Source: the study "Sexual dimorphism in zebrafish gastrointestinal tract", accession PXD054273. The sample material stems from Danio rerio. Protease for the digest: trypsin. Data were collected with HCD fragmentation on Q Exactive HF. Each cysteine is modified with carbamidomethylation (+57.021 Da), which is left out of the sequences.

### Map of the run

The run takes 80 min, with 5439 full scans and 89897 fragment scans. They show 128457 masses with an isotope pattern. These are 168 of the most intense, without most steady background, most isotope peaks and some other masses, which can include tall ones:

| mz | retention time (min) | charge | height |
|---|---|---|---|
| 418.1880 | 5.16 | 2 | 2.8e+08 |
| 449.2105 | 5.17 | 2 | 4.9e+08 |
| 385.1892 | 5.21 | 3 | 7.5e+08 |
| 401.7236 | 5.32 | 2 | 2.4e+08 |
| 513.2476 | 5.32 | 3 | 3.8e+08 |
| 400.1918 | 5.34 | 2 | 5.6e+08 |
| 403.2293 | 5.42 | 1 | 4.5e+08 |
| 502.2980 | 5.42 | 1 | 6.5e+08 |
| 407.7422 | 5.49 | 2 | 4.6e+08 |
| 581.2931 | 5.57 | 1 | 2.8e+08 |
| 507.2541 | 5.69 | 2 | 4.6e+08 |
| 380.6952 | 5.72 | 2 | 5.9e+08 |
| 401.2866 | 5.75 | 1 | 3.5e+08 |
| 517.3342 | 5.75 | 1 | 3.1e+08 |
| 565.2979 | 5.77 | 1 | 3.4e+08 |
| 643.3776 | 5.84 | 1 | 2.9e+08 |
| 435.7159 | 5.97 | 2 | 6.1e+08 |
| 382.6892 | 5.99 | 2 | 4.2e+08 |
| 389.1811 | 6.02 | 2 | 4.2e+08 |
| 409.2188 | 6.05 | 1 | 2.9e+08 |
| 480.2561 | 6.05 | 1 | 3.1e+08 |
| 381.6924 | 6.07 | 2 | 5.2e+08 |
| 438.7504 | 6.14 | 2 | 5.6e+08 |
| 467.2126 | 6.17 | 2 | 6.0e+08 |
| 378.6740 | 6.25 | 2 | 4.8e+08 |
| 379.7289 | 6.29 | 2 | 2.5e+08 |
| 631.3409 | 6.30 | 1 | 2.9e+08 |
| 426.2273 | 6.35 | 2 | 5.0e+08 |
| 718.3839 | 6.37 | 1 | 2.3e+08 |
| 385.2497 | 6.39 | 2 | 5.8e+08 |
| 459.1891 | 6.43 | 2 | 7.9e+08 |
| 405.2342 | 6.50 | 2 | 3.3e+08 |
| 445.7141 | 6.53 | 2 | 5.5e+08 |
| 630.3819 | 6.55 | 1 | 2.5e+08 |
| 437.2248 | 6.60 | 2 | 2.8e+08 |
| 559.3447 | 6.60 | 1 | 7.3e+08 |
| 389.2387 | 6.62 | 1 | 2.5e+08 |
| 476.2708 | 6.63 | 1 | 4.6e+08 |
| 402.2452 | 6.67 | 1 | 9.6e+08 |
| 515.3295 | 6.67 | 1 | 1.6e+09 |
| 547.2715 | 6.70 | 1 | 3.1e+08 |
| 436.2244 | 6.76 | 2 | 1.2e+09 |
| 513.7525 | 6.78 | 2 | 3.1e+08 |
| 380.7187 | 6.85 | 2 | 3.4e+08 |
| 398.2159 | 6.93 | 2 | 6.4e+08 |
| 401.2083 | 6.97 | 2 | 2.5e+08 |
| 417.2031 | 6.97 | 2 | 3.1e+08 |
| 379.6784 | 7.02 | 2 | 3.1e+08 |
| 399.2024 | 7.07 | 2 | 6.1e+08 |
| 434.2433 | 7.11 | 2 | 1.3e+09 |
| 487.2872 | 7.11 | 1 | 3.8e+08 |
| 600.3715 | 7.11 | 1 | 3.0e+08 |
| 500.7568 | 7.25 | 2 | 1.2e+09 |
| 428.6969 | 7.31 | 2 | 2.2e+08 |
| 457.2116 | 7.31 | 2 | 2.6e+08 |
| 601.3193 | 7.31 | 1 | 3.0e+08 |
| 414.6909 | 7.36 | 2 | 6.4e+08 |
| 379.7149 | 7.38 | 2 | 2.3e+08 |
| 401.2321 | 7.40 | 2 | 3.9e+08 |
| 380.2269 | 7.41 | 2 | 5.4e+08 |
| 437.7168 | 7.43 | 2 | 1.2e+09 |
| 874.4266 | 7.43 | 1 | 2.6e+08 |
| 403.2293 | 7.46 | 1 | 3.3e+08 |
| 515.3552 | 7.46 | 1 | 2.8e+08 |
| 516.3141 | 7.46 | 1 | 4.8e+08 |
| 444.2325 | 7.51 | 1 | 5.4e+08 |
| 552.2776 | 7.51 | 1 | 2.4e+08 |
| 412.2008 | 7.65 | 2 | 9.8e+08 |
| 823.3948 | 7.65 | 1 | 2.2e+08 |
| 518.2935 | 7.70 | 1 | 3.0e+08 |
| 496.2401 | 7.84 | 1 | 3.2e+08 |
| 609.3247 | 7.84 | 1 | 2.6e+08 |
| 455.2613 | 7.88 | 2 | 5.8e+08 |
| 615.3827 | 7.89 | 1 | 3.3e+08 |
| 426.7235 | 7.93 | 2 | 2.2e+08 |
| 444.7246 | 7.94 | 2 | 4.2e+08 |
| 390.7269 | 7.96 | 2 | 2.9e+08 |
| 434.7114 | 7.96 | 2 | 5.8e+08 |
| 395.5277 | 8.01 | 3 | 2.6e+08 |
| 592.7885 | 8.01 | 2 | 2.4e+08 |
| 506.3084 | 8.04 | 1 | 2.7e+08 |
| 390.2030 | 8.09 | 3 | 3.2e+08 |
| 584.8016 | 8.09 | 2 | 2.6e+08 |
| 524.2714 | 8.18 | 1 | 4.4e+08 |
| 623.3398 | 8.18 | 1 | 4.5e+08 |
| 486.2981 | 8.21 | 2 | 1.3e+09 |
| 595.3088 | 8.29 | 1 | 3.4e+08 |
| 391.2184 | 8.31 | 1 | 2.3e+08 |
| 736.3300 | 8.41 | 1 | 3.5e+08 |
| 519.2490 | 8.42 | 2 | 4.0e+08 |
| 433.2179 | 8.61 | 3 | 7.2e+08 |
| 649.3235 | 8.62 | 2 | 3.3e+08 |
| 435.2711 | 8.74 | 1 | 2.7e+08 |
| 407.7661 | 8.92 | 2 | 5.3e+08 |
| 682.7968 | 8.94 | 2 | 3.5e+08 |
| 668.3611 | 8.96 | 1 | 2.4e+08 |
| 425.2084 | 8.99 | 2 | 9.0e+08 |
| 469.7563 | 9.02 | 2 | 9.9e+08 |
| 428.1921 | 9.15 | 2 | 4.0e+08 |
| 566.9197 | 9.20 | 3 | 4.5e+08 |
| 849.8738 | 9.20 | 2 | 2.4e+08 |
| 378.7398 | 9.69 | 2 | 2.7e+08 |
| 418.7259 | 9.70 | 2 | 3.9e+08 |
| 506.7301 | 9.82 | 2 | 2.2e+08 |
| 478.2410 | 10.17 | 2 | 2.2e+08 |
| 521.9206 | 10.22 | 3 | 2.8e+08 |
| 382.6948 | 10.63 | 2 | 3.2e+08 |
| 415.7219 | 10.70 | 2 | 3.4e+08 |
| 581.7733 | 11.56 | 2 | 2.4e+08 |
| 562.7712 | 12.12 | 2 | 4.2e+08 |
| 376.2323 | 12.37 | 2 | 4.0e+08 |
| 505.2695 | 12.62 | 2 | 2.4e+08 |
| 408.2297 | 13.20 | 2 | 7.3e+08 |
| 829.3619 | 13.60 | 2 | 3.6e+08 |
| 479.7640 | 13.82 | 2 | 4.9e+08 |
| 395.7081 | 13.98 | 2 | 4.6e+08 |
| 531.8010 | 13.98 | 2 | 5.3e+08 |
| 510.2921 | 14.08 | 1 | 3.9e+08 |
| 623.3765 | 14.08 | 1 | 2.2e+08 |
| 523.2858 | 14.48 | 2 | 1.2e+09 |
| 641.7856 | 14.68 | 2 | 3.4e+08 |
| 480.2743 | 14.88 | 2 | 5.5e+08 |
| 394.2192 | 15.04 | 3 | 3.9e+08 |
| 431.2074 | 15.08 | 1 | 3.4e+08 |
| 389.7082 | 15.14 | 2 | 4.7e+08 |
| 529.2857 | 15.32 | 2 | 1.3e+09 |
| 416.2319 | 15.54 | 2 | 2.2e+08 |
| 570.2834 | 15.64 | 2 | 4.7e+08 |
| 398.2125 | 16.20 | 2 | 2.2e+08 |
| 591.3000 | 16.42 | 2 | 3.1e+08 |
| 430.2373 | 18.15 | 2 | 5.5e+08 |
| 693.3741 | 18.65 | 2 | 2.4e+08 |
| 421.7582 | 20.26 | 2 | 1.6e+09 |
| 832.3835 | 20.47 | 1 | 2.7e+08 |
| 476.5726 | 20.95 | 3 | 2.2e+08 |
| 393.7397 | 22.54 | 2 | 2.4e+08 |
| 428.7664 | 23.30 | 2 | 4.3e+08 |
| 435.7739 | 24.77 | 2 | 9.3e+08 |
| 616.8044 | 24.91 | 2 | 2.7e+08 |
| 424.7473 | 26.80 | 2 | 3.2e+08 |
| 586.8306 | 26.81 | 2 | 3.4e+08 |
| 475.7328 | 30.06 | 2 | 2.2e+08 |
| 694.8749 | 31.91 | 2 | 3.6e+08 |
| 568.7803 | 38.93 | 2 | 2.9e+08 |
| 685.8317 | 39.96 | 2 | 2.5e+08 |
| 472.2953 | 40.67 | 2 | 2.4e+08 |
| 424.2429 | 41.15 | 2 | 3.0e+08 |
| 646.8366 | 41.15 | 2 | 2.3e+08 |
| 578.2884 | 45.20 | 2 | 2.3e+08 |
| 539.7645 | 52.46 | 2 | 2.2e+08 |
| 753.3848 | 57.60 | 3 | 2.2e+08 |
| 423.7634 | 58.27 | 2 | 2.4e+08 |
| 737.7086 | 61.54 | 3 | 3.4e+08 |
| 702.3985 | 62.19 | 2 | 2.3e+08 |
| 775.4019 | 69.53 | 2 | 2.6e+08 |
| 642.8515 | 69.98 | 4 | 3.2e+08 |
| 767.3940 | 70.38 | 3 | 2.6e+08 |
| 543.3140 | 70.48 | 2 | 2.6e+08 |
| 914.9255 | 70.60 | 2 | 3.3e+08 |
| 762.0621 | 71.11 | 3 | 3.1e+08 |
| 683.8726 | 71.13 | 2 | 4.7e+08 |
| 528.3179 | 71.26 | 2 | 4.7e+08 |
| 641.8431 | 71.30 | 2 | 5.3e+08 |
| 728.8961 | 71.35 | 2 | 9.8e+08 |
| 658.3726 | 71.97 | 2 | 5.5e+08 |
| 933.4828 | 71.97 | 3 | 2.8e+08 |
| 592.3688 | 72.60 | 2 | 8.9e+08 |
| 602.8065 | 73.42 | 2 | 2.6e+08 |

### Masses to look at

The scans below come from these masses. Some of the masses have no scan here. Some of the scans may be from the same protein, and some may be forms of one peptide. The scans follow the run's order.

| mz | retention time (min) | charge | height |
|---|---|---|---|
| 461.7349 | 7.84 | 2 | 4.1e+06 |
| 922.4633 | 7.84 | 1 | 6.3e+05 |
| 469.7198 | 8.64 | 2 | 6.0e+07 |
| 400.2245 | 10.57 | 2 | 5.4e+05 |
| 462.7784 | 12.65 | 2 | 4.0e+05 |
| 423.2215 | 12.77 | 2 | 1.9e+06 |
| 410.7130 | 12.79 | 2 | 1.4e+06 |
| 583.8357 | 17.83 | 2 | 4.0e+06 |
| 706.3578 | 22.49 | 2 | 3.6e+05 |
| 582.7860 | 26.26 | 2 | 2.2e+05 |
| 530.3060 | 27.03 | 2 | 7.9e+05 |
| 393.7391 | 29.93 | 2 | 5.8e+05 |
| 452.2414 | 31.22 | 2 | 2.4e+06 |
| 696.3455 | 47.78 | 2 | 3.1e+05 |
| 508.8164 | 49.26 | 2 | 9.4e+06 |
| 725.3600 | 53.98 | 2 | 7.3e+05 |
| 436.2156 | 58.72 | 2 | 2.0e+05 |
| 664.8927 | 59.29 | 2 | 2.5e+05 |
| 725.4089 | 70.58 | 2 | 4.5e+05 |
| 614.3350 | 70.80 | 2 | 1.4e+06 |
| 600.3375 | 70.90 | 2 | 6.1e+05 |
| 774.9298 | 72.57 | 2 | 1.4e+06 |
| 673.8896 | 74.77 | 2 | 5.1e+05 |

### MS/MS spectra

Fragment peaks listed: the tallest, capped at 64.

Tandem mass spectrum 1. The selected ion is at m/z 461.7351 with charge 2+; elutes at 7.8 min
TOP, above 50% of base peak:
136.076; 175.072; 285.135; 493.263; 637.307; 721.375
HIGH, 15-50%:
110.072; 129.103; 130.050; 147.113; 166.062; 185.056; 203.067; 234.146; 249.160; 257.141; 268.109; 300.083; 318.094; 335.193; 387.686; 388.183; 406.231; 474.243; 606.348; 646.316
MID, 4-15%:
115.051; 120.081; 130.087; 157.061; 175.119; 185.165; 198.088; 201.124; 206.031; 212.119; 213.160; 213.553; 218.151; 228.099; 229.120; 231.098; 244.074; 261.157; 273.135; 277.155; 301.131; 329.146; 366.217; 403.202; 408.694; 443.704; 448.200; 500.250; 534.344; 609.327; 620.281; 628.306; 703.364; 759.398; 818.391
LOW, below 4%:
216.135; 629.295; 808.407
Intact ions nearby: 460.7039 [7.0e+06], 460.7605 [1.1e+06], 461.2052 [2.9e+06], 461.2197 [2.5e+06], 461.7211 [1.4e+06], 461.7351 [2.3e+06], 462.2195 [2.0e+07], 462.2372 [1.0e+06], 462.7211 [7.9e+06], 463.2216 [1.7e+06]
Annotated peaks: 136.076 (immonium Y); 129.103 (y_1-H2O); 249.160 (a_2); 646.316 (y_5); 147.113 (y_1); 759.398 (y_6); 130.087 (y_1-NH3); 628.306 (y_5-H2O); 277.155 (b_2); 261.157 (y_2); 500.250 (y_4-NH3); 629.295 (y_5-NH3)
Peptide matches:
1. YLEQQNK	fairly confident, 95%
From: Uncharacterized protein LOC100009654 (wu:fb58f07, A2RV44)

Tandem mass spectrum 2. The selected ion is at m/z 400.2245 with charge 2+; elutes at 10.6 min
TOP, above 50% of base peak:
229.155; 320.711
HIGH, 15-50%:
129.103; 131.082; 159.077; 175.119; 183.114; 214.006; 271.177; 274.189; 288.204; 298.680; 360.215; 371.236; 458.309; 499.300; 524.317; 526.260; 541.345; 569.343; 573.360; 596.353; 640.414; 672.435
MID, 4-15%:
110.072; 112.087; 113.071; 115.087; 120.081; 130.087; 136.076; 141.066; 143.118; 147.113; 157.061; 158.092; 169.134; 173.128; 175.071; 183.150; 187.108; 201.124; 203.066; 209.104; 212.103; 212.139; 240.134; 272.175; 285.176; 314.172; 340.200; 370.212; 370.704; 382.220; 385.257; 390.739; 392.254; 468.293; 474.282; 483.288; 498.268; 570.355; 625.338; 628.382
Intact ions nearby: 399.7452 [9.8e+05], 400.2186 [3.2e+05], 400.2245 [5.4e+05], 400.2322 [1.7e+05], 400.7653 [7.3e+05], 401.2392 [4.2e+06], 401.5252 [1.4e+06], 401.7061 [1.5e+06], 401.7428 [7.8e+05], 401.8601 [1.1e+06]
Annotated peaks: nothing assigned
Peptide matches: unknown

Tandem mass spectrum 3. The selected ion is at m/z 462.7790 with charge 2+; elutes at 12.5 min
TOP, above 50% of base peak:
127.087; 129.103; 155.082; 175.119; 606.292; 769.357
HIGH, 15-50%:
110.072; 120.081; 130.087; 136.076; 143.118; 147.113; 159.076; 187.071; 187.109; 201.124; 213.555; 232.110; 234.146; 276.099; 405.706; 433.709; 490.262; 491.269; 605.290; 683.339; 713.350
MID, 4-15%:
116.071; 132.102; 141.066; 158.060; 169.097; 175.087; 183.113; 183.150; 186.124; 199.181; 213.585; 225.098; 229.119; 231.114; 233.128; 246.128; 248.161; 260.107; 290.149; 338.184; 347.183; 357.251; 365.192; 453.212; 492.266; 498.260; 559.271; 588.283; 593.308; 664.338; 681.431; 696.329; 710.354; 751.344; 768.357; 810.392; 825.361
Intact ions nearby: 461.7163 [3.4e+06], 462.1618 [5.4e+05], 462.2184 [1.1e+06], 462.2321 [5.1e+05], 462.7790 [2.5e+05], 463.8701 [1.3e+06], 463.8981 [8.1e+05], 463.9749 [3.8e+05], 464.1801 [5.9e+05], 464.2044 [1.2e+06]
Annotated peaks: 129.103 (y_1-H2O); 147.113 (y_1); 130.087 (y_1-NH3); 681.431 (y_6); 357.251 (y_3)
Peptide matches:
1. KDPNLPLK	doubtful, 25%
2. another sequence or form	leaning, 75%
From: unspecific monooxygenase (cyp3c1, Q7ZTW6), if the peptide is right

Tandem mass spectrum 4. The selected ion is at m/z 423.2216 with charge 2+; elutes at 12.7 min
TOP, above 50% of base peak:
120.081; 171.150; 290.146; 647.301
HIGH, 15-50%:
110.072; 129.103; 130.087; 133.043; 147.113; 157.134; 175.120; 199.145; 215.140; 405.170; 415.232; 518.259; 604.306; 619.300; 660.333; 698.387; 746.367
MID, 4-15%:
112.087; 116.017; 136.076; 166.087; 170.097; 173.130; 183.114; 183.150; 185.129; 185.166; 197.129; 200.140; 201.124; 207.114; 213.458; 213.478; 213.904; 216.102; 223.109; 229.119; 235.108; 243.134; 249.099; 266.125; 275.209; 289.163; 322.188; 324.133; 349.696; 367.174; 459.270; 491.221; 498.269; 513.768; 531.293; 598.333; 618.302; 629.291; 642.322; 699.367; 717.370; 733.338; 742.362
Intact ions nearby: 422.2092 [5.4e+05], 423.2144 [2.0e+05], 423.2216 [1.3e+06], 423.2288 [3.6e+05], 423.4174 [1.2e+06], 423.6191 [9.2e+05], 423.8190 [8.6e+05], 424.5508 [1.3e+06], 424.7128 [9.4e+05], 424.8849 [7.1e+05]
Annotated peaks: 171.150 (a_2); 290.146 (y_2); 647.301 (y_5); 175.120 (y_1); 199.145 (b_2); 405.170 (y_3); 746.367 (y_6); 629.291 (y_5-H2O); 112.087 (immonium R-NH3)
Peptide matches:
1. VVIEDDR	fairly confident, 90%
From: Calcium/calmodulin-dependent protein kinase II inhibitor 1b (camk2n1b, A0A8M1P626)

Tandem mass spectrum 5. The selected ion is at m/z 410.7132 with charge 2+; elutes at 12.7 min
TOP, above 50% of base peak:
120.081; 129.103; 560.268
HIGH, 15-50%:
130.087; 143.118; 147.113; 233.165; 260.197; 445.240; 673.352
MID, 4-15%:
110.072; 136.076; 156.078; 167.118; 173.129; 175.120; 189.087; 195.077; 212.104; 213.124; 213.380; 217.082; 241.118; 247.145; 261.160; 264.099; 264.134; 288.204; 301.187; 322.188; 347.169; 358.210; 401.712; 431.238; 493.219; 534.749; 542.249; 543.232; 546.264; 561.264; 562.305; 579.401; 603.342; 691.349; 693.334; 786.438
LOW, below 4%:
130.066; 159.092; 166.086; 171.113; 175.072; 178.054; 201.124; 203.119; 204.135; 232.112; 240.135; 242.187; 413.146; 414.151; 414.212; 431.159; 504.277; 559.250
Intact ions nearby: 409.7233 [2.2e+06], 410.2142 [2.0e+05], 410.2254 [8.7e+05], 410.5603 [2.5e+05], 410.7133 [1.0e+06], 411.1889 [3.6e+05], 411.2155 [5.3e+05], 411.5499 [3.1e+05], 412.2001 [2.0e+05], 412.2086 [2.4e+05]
Annotated peaks: 120.081 (immonium F); 560.268 (y_6); 129.103 (y_1-H2O); 233.165 (a_2); 147.113 (y_1); 130.087 (y_1-NH3); 673.352 (y_7); 445.240 (y_5); 301.187 (y_3); 358.210 (y_4); 261.160 (b_2); 212.104 (GPG internal); 401.712 (parent-H2O++); 204.135 (y_2)
Peptide matches:
1. FLDSGPGK	confident, 99%
From: Dual E2 ubiquitin-conjugating enzyme/E3 ubiquitin-protein ligase BIRC6 isoform X1 (birc6, A0ACD6B748)

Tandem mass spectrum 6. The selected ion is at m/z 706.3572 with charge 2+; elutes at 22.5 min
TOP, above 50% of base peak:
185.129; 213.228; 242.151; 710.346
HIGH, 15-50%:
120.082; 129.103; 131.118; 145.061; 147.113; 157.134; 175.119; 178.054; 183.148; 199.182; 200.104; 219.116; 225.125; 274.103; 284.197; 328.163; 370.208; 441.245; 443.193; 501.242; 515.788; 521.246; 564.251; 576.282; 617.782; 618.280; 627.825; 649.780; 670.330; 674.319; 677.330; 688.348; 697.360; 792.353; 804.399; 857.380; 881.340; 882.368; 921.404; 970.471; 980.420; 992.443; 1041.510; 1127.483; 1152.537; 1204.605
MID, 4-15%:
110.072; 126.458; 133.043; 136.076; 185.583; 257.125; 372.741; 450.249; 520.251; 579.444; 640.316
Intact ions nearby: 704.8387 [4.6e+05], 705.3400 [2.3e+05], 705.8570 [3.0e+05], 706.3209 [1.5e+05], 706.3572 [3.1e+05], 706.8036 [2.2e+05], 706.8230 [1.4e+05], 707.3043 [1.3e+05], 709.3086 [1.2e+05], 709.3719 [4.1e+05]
Annotated peaks: nothing assigned
Peptide matches: no peptide assigned

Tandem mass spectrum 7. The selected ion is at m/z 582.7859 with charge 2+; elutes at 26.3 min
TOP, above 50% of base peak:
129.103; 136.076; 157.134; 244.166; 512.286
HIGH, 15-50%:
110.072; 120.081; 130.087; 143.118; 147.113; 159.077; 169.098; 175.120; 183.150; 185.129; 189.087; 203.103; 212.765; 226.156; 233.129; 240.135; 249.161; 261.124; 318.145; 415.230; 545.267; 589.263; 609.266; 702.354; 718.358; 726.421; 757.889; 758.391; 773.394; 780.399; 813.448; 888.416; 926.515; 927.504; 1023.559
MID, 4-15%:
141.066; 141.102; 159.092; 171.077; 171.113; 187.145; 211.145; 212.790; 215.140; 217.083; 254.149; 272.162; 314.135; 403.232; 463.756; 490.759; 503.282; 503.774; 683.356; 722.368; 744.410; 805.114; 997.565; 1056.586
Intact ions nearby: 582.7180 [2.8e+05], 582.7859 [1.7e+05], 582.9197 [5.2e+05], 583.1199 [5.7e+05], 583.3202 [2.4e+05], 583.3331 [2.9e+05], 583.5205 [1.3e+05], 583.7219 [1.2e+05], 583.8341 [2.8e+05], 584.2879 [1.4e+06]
Annotated peaks: 136.076 (immonium Y); 888.416 (y_9); 175.120 (y_1); 249.161 (a_2); 589.263 (y_6); 702.354 (y_7); 773.394 (y_8)
Peptide matches:
1. LYDALNAGGDR	confident, 99%
From: Apoptosis-associated speck-like protein containing a CARD (si:ch211-66k16.27, A0AC58HW22)

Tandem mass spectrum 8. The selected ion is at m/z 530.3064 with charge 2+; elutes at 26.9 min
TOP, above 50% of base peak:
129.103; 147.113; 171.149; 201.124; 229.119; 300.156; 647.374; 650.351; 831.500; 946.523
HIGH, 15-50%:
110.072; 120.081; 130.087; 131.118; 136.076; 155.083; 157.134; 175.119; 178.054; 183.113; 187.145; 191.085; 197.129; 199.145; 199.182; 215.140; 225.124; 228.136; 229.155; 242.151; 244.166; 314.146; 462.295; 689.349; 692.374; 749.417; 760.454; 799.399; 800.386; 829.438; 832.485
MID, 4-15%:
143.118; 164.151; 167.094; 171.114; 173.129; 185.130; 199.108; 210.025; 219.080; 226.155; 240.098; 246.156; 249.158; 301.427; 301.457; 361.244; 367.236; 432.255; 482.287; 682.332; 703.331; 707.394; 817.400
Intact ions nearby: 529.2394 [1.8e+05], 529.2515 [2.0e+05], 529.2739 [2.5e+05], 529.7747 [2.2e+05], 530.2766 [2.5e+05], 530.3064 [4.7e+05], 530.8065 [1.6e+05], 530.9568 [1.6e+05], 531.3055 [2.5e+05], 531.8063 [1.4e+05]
Annotated peaks: 946.523 (y_9); 229.119 (b_2); 831.500 (y_8); 129.103 (y_1-H2O); 201.124 (a_2); 647.374 (y_6); 147.113 (y_1); 300.156 (b_3); 760.454 (y_7); 130.087 (y_1-NH3); 462.295 (y_4); 361.244 (y_3)
Peptide matches:
1. IDAINATTIK	confident, 99%
From: Mitochondrial-processing peptidase subunit beta (pmpcb, Q5EB15)

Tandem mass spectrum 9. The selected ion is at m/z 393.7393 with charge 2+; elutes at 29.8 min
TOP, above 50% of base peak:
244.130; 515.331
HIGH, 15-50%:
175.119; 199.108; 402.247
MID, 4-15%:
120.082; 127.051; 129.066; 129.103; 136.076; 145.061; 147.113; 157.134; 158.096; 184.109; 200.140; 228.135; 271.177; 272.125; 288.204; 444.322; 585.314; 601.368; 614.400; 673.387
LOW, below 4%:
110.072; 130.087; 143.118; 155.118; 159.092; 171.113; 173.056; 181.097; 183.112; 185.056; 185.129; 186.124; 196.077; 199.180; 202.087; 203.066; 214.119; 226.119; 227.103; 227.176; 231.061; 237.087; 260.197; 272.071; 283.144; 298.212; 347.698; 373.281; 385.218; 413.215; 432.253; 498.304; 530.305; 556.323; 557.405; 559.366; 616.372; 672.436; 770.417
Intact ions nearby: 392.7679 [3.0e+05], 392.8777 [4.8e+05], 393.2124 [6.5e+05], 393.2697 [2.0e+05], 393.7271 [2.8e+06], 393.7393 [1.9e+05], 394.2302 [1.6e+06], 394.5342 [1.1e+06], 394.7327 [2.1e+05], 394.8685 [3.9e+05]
Annotated peaks: nothing assigned
Peptide matches: unknown

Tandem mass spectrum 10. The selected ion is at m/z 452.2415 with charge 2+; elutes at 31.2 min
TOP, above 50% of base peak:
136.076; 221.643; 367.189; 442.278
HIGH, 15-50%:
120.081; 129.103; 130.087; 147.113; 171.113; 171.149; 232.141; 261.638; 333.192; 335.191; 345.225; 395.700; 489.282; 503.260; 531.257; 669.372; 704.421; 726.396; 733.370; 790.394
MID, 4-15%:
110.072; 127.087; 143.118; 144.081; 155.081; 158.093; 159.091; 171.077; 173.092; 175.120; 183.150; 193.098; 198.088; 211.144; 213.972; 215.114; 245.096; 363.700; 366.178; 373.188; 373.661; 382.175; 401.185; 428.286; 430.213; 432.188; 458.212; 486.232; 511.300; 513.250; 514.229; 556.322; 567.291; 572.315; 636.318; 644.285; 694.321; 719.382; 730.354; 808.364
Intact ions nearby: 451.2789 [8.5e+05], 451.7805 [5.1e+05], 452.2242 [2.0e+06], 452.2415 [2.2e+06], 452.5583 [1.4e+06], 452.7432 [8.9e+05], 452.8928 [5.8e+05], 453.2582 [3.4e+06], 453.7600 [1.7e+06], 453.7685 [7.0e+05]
Annotated peaks: 367.189 (y_6++); 790.394 (y_7); 129.103 (y_1-H2O); 395.700 (y_7++); 147.113 (y_1); 726.396 (y_7-CH4SO); 733.370 (y_6); 489.282 (y_4); 333.192 (y_2); 171.113 (b_2); 335.191 (y_6-CH4SO++); 669.372 (y_6-CH4SO); 130.087 (y_1-NH3); 636.318 (y_5); 143.118 (a_2); 159.091 (immonium W); 363.700 (y_7-CH4SO++); 401.185 (PM[+15.9949]GV internal)
Peptide matches:
1. LGPM[+15.9949]GVWK	confident, 99%
From: Solute carrier family 25 member 3 (slc25a3b, Q7ZV45)

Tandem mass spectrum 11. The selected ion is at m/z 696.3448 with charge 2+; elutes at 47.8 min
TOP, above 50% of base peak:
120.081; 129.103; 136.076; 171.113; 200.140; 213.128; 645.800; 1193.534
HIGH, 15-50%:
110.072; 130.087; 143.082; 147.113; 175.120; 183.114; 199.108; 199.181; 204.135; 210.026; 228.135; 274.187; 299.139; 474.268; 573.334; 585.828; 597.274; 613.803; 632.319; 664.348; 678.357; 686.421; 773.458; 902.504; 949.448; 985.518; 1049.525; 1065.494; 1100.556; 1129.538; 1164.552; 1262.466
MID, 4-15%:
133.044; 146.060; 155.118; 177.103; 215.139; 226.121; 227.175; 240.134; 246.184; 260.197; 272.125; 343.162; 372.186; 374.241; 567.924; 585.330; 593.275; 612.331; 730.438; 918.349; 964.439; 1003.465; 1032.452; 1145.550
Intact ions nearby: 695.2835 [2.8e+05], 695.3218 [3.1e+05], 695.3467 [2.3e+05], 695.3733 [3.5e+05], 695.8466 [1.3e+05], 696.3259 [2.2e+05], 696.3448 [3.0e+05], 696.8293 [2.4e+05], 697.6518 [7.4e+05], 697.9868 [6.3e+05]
Annotated peaks: 200.140 (a_2); 1164.552 (y_10); 773.458 (y_7); 573.334 (y_5); 1100.556 (y_10-CH4SO); 902.504 (y_8); 228.135 (b_2); 175.120 (y_1); 474.268 (y_4); 1049.525 (y_9); 664.348 (parent-CH4SO++); 686.421 (y_6); 274.187 (y_2); 343.162 (b_3)
Peptide matches:
1. NLDM[+15.9949]ESIVAEVR	confident, 99%
From: Uncharacterized protein LOC100009654 (wu:fb58f07, A2RV44)

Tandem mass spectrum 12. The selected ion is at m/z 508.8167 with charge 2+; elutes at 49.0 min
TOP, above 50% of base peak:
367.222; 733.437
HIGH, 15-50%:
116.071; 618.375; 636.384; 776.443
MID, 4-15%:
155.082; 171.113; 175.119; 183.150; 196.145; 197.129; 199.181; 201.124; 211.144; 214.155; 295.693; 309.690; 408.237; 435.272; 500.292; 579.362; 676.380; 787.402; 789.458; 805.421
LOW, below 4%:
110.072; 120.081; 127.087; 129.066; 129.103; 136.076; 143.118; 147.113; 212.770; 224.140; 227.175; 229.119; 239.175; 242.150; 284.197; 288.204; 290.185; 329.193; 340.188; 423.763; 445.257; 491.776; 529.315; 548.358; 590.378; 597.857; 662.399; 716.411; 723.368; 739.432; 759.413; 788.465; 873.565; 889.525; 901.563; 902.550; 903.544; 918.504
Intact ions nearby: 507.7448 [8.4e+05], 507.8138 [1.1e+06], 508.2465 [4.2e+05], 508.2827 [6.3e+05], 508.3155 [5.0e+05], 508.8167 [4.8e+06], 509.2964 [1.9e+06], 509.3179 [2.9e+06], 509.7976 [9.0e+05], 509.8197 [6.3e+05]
Annotated peaks: 733.437 (y_7); 367.222 (y_7++); 116.071 (y_1); 636.384 (y_6); 618.375 (PGPRPL internal); 579.362 (y_5); 171.113 (b_2); 211.144 (y_2-H2O); 155.082 (PG internal); 408.237 (PGPR internal); 903.544 (y_9); 284.197 (b_3); 901.563 (b_9); 873.565 (a_9); 716.411 (y_7-NH3); 127.087 (PG-CO internal); 143.118 (a_2); 290.185 (y_5++); 423.763 (y_8++)
Peptide matches:
1. LGIPGPRPLP	confident, 99%
From: unspecific monooxygenase (cyp3c1, Q7ZTW6)

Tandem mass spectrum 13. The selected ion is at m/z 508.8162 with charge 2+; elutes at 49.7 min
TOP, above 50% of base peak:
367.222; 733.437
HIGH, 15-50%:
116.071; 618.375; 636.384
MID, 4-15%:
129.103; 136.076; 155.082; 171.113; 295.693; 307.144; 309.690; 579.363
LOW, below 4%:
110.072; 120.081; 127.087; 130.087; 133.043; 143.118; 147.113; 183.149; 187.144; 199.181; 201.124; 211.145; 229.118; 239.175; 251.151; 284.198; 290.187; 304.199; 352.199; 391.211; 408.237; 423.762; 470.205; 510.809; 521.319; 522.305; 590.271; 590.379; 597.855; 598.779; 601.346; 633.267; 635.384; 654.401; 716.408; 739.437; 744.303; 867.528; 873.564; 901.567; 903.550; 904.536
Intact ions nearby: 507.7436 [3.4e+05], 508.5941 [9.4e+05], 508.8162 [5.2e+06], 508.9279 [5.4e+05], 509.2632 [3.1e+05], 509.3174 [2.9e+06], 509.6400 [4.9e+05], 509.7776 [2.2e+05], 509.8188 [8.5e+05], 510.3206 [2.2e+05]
The same precursor as scan 12. Shared peaks include that scan's y_1, y_5, y_5++, y_6, y_7, y_7++, y_8++ and y_9.
Annotated peaks: 733.437 (y_7); 367.222 (y_7++); 636.384 (y_6); 116.071 (y_1); 618.375 (PGPRPL internal); 579.363 (y_5); 171.113 (b_2); 155.082 (PG internal); 408.237 (PGPR internal); 284.198 (b_3); 903.550 (y_9); 901.567 (b_9); 873.564 (a_9); 143.118 (a_2); 290.187 (y_5++); 716.408 (y_7-NH3); 211.145 (y_2-H2O); 423.762 (y_8++); 127.087 (PG-CO internal)
Peptide matches:
1. LGIPGPRPLP	confident, 99%
From: unspecific monooxygenase (cyp3c1, Q7ZTW6)

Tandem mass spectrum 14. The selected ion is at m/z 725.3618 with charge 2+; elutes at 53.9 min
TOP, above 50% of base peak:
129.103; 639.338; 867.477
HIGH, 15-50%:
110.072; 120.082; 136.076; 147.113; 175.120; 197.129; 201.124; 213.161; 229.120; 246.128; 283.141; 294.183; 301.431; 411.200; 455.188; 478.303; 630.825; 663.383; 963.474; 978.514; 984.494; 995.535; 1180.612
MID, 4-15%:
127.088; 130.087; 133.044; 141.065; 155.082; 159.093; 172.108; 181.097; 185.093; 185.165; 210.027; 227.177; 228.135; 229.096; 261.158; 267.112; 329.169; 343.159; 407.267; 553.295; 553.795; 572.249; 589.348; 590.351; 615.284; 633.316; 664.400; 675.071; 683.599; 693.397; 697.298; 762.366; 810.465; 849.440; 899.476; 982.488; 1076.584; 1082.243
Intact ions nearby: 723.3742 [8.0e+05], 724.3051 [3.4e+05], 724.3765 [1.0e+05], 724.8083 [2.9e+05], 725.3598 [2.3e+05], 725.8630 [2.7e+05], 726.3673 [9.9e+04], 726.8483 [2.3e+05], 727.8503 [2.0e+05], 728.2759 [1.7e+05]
Annotated peaks: 639.338 (y_12++); 867.477 (y_8); 129.103 (y_1-H2O); 283.141 (PGQ internal); 294.183 (y_2); 147.113 (y_1); 630.825 (y_12-NH3++); 663.383 (y_6); 411.200 (PGQQ internal); 978.514 (y_9-NH3); 120.082 (immonium F); 995.535 (y_9); 455.188 (b_5); 478.303 (y_4); 1180.612 (y_11); 407.267 (y_3); 130.087 (y_1-NH3)
Peptide matches:
1. GDPGQQGFGQALFK	confident, 99%
From: Dual E2 ubiquitin-conjugating enzyme/E3 ubiquitin-protein ligase BIRC6 isoform X1 (birc6, A0ACD6B748)

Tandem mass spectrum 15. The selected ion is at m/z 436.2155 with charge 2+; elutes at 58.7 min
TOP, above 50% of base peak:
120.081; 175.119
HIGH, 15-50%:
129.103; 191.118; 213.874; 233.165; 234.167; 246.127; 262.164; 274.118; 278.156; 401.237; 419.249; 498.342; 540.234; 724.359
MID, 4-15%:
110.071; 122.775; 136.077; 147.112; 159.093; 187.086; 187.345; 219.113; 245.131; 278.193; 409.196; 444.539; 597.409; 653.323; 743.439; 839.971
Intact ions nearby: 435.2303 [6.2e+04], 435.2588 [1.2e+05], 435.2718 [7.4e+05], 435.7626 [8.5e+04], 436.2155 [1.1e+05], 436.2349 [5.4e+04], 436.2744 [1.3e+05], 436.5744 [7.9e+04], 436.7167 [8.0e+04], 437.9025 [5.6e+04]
Annotated peaks: 120.081 (immonium F); 129.103 (y_1-H2O); 540.234 (y_4); 191.118 (a_2); 278.156 (y_2); 724.359 (y_6); 219.113 (b_2); 409.196 (y_3); 653.323 (y_5); 147.112 (y_1)
Peptide matches:
1. FALMMMK	confident, 99%
From: unspecific monooxygenase (cyp3c1, Q7ZTW6)

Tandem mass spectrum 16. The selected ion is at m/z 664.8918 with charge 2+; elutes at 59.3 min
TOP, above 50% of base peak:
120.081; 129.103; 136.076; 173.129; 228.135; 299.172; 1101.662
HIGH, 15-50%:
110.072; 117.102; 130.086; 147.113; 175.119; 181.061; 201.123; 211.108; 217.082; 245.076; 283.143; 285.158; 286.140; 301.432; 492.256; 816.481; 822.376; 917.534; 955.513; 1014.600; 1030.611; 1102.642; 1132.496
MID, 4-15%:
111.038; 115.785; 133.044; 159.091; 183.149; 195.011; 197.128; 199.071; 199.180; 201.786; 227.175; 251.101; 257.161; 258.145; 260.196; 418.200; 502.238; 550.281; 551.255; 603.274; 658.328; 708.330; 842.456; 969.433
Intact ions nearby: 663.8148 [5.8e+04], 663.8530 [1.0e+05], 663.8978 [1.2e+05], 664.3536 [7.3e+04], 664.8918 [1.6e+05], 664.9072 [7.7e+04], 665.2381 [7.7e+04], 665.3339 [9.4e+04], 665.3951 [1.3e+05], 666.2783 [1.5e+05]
Annotated peaks: 1101.662 (y_10); 228.135 (b_2); 299.172 (b_3); 129.103 (y_1-H2O); 917.534 (y_8); 147.113 (y_1); 1030.611 (y_9); 211.108 (b_2-NH3); 816.481 (y_7); 130.086 (y_1-NH3); 260.196 (y_2); 842.456 (b_8)
Peptide matches:
1. VQALTTDINLIK	confident, 99%
From: La-related protein 1B isoform X1 (larp1b, A0AB32TBB5)

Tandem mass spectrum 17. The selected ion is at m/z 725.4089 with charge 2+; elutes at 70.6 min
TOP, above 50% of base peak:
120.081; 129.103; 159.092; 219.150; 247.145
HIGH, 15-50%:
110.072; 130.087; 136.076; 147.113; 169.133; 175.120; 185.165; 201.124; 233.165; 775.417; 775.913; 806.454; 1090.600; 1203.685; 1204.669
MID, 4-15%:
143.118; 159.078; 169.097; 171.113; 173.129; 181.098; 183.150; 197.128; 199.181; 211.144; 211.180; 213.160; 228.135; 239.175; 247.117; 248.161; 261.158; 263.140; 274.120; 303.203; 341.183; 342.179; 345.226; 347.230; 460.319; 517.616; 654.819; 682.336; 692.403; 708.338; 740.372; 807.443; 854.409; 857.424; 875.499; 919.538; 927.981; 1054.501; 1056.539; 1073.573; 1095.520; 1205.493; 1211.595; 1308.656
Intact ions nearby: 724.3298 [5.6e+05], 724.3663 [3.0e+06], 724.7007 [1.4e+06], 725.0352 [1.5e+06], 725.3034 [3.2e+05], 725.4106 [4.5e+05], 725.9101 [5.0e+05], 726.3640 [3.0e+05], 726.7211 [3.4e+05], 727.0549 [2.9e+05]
Annotated peaks: 120.081 (immonium F); 219.150 (a_2); 129.103 (y_1-H2O); 247.145 (b_2); 1090.600 (y_10); 147.113 (y_1); 1203.685 (y_11); 806.454 (y_7); 130.087 (y_1-NH3); 692.403 (y_6); 347.230 (y_3); 248.161 (y_2); 342.179 (NLN internal); 919.538 (y_8); 1073.573 (y_10-NH3); 460.319 (y_4)
Peptide matches:
1. VFIGNLNTMLVTK	confident, 99%
From: Heterogeneous nuclear ribonucleoproteins C1/C2 isoform X1 (hnrnpc, A0AB32TXW0)

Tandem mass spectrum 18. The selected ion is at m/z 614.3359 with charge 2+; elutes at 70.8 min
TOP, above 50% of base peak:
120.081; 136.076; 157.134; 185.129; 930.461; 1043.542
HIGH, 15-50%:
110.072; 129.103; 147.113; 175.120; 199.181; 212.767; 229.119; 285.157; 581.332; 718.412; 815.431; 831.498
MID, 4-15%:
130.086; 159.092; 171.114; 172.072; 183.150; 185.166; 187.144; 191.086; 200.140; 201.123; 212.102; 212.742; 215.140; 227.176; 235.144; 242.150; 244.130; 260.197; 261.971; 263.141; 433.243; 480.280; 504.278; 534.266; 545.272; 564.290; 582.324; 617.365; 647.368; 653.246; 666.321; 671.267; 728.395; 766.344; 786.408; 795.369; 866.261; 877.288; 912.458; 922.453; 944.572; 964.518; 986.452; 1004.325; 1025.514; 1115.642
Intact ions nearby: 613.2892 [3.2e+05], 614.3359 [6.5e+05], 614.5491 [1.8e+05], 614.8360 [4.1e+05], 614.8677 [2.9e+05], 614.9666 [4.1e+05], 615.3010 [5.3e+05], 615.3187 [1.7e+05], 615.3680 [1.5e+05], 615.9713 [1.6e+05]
Annotated peaks: 157.134 (a_2); 930.461 (y_8); 185.129 (b_2); 1043.542 (y_9); 120.081 (immonium F); 136.076 (immonium Y); 815.431 (y_7); 129.103 (y_1-H2O); 147.113 (y_1); 581.332 (y_5); 199.181 (LI-CO internal); 229.119 (ID internal); 480.280 (y_4); 728.395 (y_6); 130.086 (y_1-NH3); 201.123 (ID-CO internal); 260.197 (y_2); 227.176 (LI internal)
Peptide matches:
1. ALIDSFTGYIK	confident, 99%
From: Direct IAP-binding protein with low pI (diablob, A7E270)

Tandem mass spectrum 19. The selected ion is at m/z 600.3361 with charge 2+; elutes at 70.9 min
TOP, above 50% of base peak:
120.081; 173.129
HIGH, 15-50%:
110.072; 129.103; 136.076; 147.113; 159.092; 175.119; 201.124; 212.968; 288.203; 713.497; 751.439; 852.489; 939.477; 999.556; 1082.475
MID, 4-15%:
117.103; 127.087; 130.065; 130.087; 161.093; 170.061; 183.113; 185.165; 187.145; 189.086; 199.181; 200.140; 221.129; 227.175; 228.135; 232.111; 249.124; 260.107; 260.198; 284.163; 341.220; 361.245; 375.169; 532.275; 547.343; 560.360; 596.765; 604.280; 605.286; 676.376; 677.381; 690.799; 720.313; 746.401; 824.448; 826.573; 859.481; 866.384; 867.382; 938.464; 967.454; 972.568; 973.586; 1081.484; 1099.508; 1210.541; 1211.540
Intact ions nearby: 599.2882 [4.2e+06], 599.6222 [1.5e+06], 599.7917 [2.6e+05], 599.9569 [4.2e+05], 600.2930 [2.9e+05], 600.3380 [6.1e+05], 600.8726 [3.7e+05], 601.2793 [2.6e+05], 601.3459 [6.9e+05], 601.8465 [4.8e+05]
Annotated peaks: 173.129 (a_2); 120.081 (immonium F); 999.556 (y_9); 201.124 (b_2); 751.439 (y_7); 852.489 (y_8); 129.103 (y_1-H2O); 147.113 (y_1); 677.381 (y_6-NH3); 361.245 (y_3); 183.113 (b_2-H2O); 260.198 (y_2); 130.087 (y_1-NH3); 547.343 (y_5)
Peptide matches:
1. SIFTGFSVTIK	confident, 99%
From: Solute carrier family 25 member 3 (slc25a3b, Q7ZV45)

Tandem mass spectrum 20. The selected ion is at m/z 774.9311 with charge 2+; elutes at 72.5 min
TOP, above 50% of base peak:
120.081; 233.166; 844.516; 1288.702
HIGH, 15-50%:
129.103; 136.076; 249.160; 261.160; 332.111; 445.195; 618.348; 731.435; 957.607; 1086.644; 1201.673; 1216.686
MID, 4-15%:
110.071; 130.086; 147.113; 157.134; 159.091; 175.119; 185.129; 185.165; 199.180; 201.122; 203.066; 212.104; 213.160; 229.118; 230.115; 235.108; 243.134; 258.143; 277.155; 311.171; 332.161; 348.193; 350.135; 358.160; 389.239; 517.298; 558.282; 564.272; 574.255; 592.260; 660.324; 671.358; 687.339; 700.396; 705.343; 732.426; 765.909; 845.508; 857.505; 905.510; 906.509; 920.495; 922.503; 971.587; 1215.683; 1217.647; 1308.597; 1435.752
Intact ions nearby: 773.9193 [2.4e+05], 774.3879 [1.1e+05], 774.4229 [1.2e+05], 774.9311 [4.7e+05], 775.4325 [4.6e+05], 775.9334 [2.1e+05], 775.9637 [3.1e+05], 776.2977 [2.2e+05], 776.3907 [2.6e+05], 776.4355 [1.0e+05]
Annotated peaks: 233.166 (a_2); 120.081 (immonium F); 1288.702 (y_11); 844.516 (y_7); 731.435 (y_6); 618.348 (y_5); 261.160 (b_2); 957.607 (y_8); 445.195 (SDEL internal); 1201.673 (y_10); 1086.644 (y_9); 129.103 (y_1-H2O); 332.111 (SDE internal); 517.298 (y_4); 147.113 (y_1); 212.104 (TQ-H2O internal); 389.239 (y_3); 130.086 (y_1-NH3); 705.343 (b_6); 592.260 (b_5); 203.066 (SD internal); 243.134 (EL internal); 348.193 (b_3); 258.143 (y_2-H2O); 564.272 (a_5); 230.115 (TQ internal); 350.135 (FSD internal); 358.160 (DEL internal); 235.108 (FS internal); 687.339 (b_6-H2O); 574.255 (b_5-H2O)
Peptide matches:
1. LFSDELLLTQLEK	confident, 99%
From: Exportin-5 (xpo5, A0AC58H3Q8)

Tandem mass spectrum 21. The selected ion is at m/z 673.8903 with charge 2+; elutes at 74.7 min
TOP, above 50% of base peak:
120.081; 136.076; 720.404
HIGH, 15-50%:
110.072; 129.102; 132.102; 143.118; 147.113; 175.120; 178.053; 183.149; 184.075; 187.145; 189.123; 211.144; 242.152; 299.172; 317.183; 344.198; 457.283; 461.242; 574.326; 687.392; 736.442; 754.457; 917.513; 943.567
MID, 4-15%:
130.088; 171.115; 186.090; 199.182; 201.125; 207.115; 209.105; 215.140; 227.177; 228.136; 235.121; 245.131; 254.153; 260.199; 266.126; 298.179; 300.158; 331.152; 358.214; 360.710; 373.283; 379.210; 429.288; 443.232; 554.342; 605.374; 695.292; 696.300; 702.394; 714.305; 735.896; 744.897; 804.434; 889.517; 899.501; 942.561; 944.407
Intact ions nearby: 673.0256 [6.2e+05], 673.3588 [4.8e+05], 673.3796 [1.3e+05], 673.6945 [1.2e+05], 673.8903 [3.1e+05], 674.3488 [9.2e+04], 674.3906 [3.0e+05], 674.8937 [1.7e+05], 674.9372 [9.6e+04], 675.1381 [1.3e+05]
Annotated peaks: 120.081 (immonium F); 136.076 (immonium Y); 917.513 (b_8); 189.123 (y_2); 299.172 (y_3-H2O); 574.326 (PLSYI internal); 132.102 (y_1); 457.283 (b_4); 344.198 (PFV internal); 183.149 (a_2); 461.242 (PLSY internal); 736.442 (b_7-H2O); 317.183 (y_3); 754.457 (b_7); 211.144 (b_2); 300.158 (y_3-NH3); 899.501 (b_8-H2O); 429.288 (a_4); 298.179 (PLS internal); 171.115 (y_2-H2O); 358.214 (b_3); 554.342 (b_5); 889.517 (a_8)
Peptide matches:
1. LPFVPLSYIQGL	confident, 99%
From: Calcium load-activated calcium channel (tmco1, Q6DGW9)

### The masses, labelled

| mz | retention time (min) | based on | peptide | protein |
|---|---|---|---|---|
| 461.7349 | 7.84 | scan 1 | YLEQQNK | wu:fb58f07 |
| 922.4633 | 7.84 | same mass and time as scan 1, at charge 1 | YLEQQNK | wu:fb58f07 |
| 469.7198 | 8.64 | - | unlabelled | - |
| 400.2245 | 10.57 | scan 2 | unlabelled | - |
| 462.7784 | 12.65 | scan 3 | KDPNLPLK (only a guess) | cyp3c1, if the peptide is right |
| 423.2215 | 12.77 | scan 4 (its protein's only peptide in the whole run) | VVIEDDR | camk2n1b (rests on one peptide) |
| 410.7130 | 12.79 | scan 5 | FLDSGPGK | birc6 |
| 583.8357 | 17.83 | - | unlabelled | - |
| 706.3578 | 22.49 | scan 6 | unlabelled | - |
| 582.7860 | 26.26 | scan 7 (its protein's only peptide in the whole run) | LYDALNAGGDR | si:ch211-66k16.27 (rests on one peptide) |
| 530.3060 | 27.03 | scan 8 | IDAINATTIK | pmpcb |
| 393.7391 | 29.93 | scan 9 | unlabelled | - |
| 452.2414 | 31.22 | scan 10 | LGPM[+15.9949]GVWK | slc25a3b |
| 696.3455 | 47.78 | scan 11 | NLDM[+15.9949]ESIVAEVR | wu:fb58f07 |
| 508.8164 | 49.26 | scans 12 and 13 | LGIPGPRPLP | cyp3c1 |
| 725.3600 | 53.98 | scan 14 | GDPGQQGFGQALFK | birc6 |
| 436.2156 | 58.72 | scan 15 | FALMMMK | cyp3c1 |
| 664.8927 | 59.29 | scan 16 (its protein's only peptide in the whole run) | VQALTTDINLIK | larp1b (rests on one peptide) |
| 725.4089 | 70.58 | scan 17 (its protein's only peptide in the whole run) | VFIGNLNTMLVTK | hnrnpc (rests on one peptide) |
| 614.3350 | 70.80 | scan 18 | ALIDSFTGYIK | diablob |
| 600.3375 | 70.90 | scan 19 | SIFTGFSVTIK | slc25a3b |
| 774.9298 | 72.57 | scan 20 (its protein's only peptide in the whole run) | LFSDELLLTQLEK | xpo5 (rests on one peptide) |
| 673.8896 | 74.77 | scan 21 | LPFVPLSYIQGL | tmco1 |

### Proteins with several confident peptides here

- Scans 1 and 11: 2 peptides of Uncharacterized protein LOC100009654 (wu:fb58f07, A2RV44). These scans cover residues 96-102 and 238-249 of its 486 residues.
- Scans 5 and 14: 2 peptides of Dual E2 ubiquitin-conjugating enzyme/E3 ubiquitin-protein ligase BIRC6 isoform X1 (birc6, A0ACD6B748). These scans cover residues 1422-1435 and 3167-3174 of its 4929 residues.
- Scans 10 and 19: 2 peptides of Solute carrier family 25 member 3 (slc25a3b, Q7ZV45). These scans cover residues 96-106 and 300-307 of its 356 residues.
- Scans 12, 13 and 15: 2 peptides of unspecific monooxygenase (cyp3c1, Q7ZTW6). These scans cover residues 35-44 and 452-458 of its 505 residues. Scan 3 may belong here too.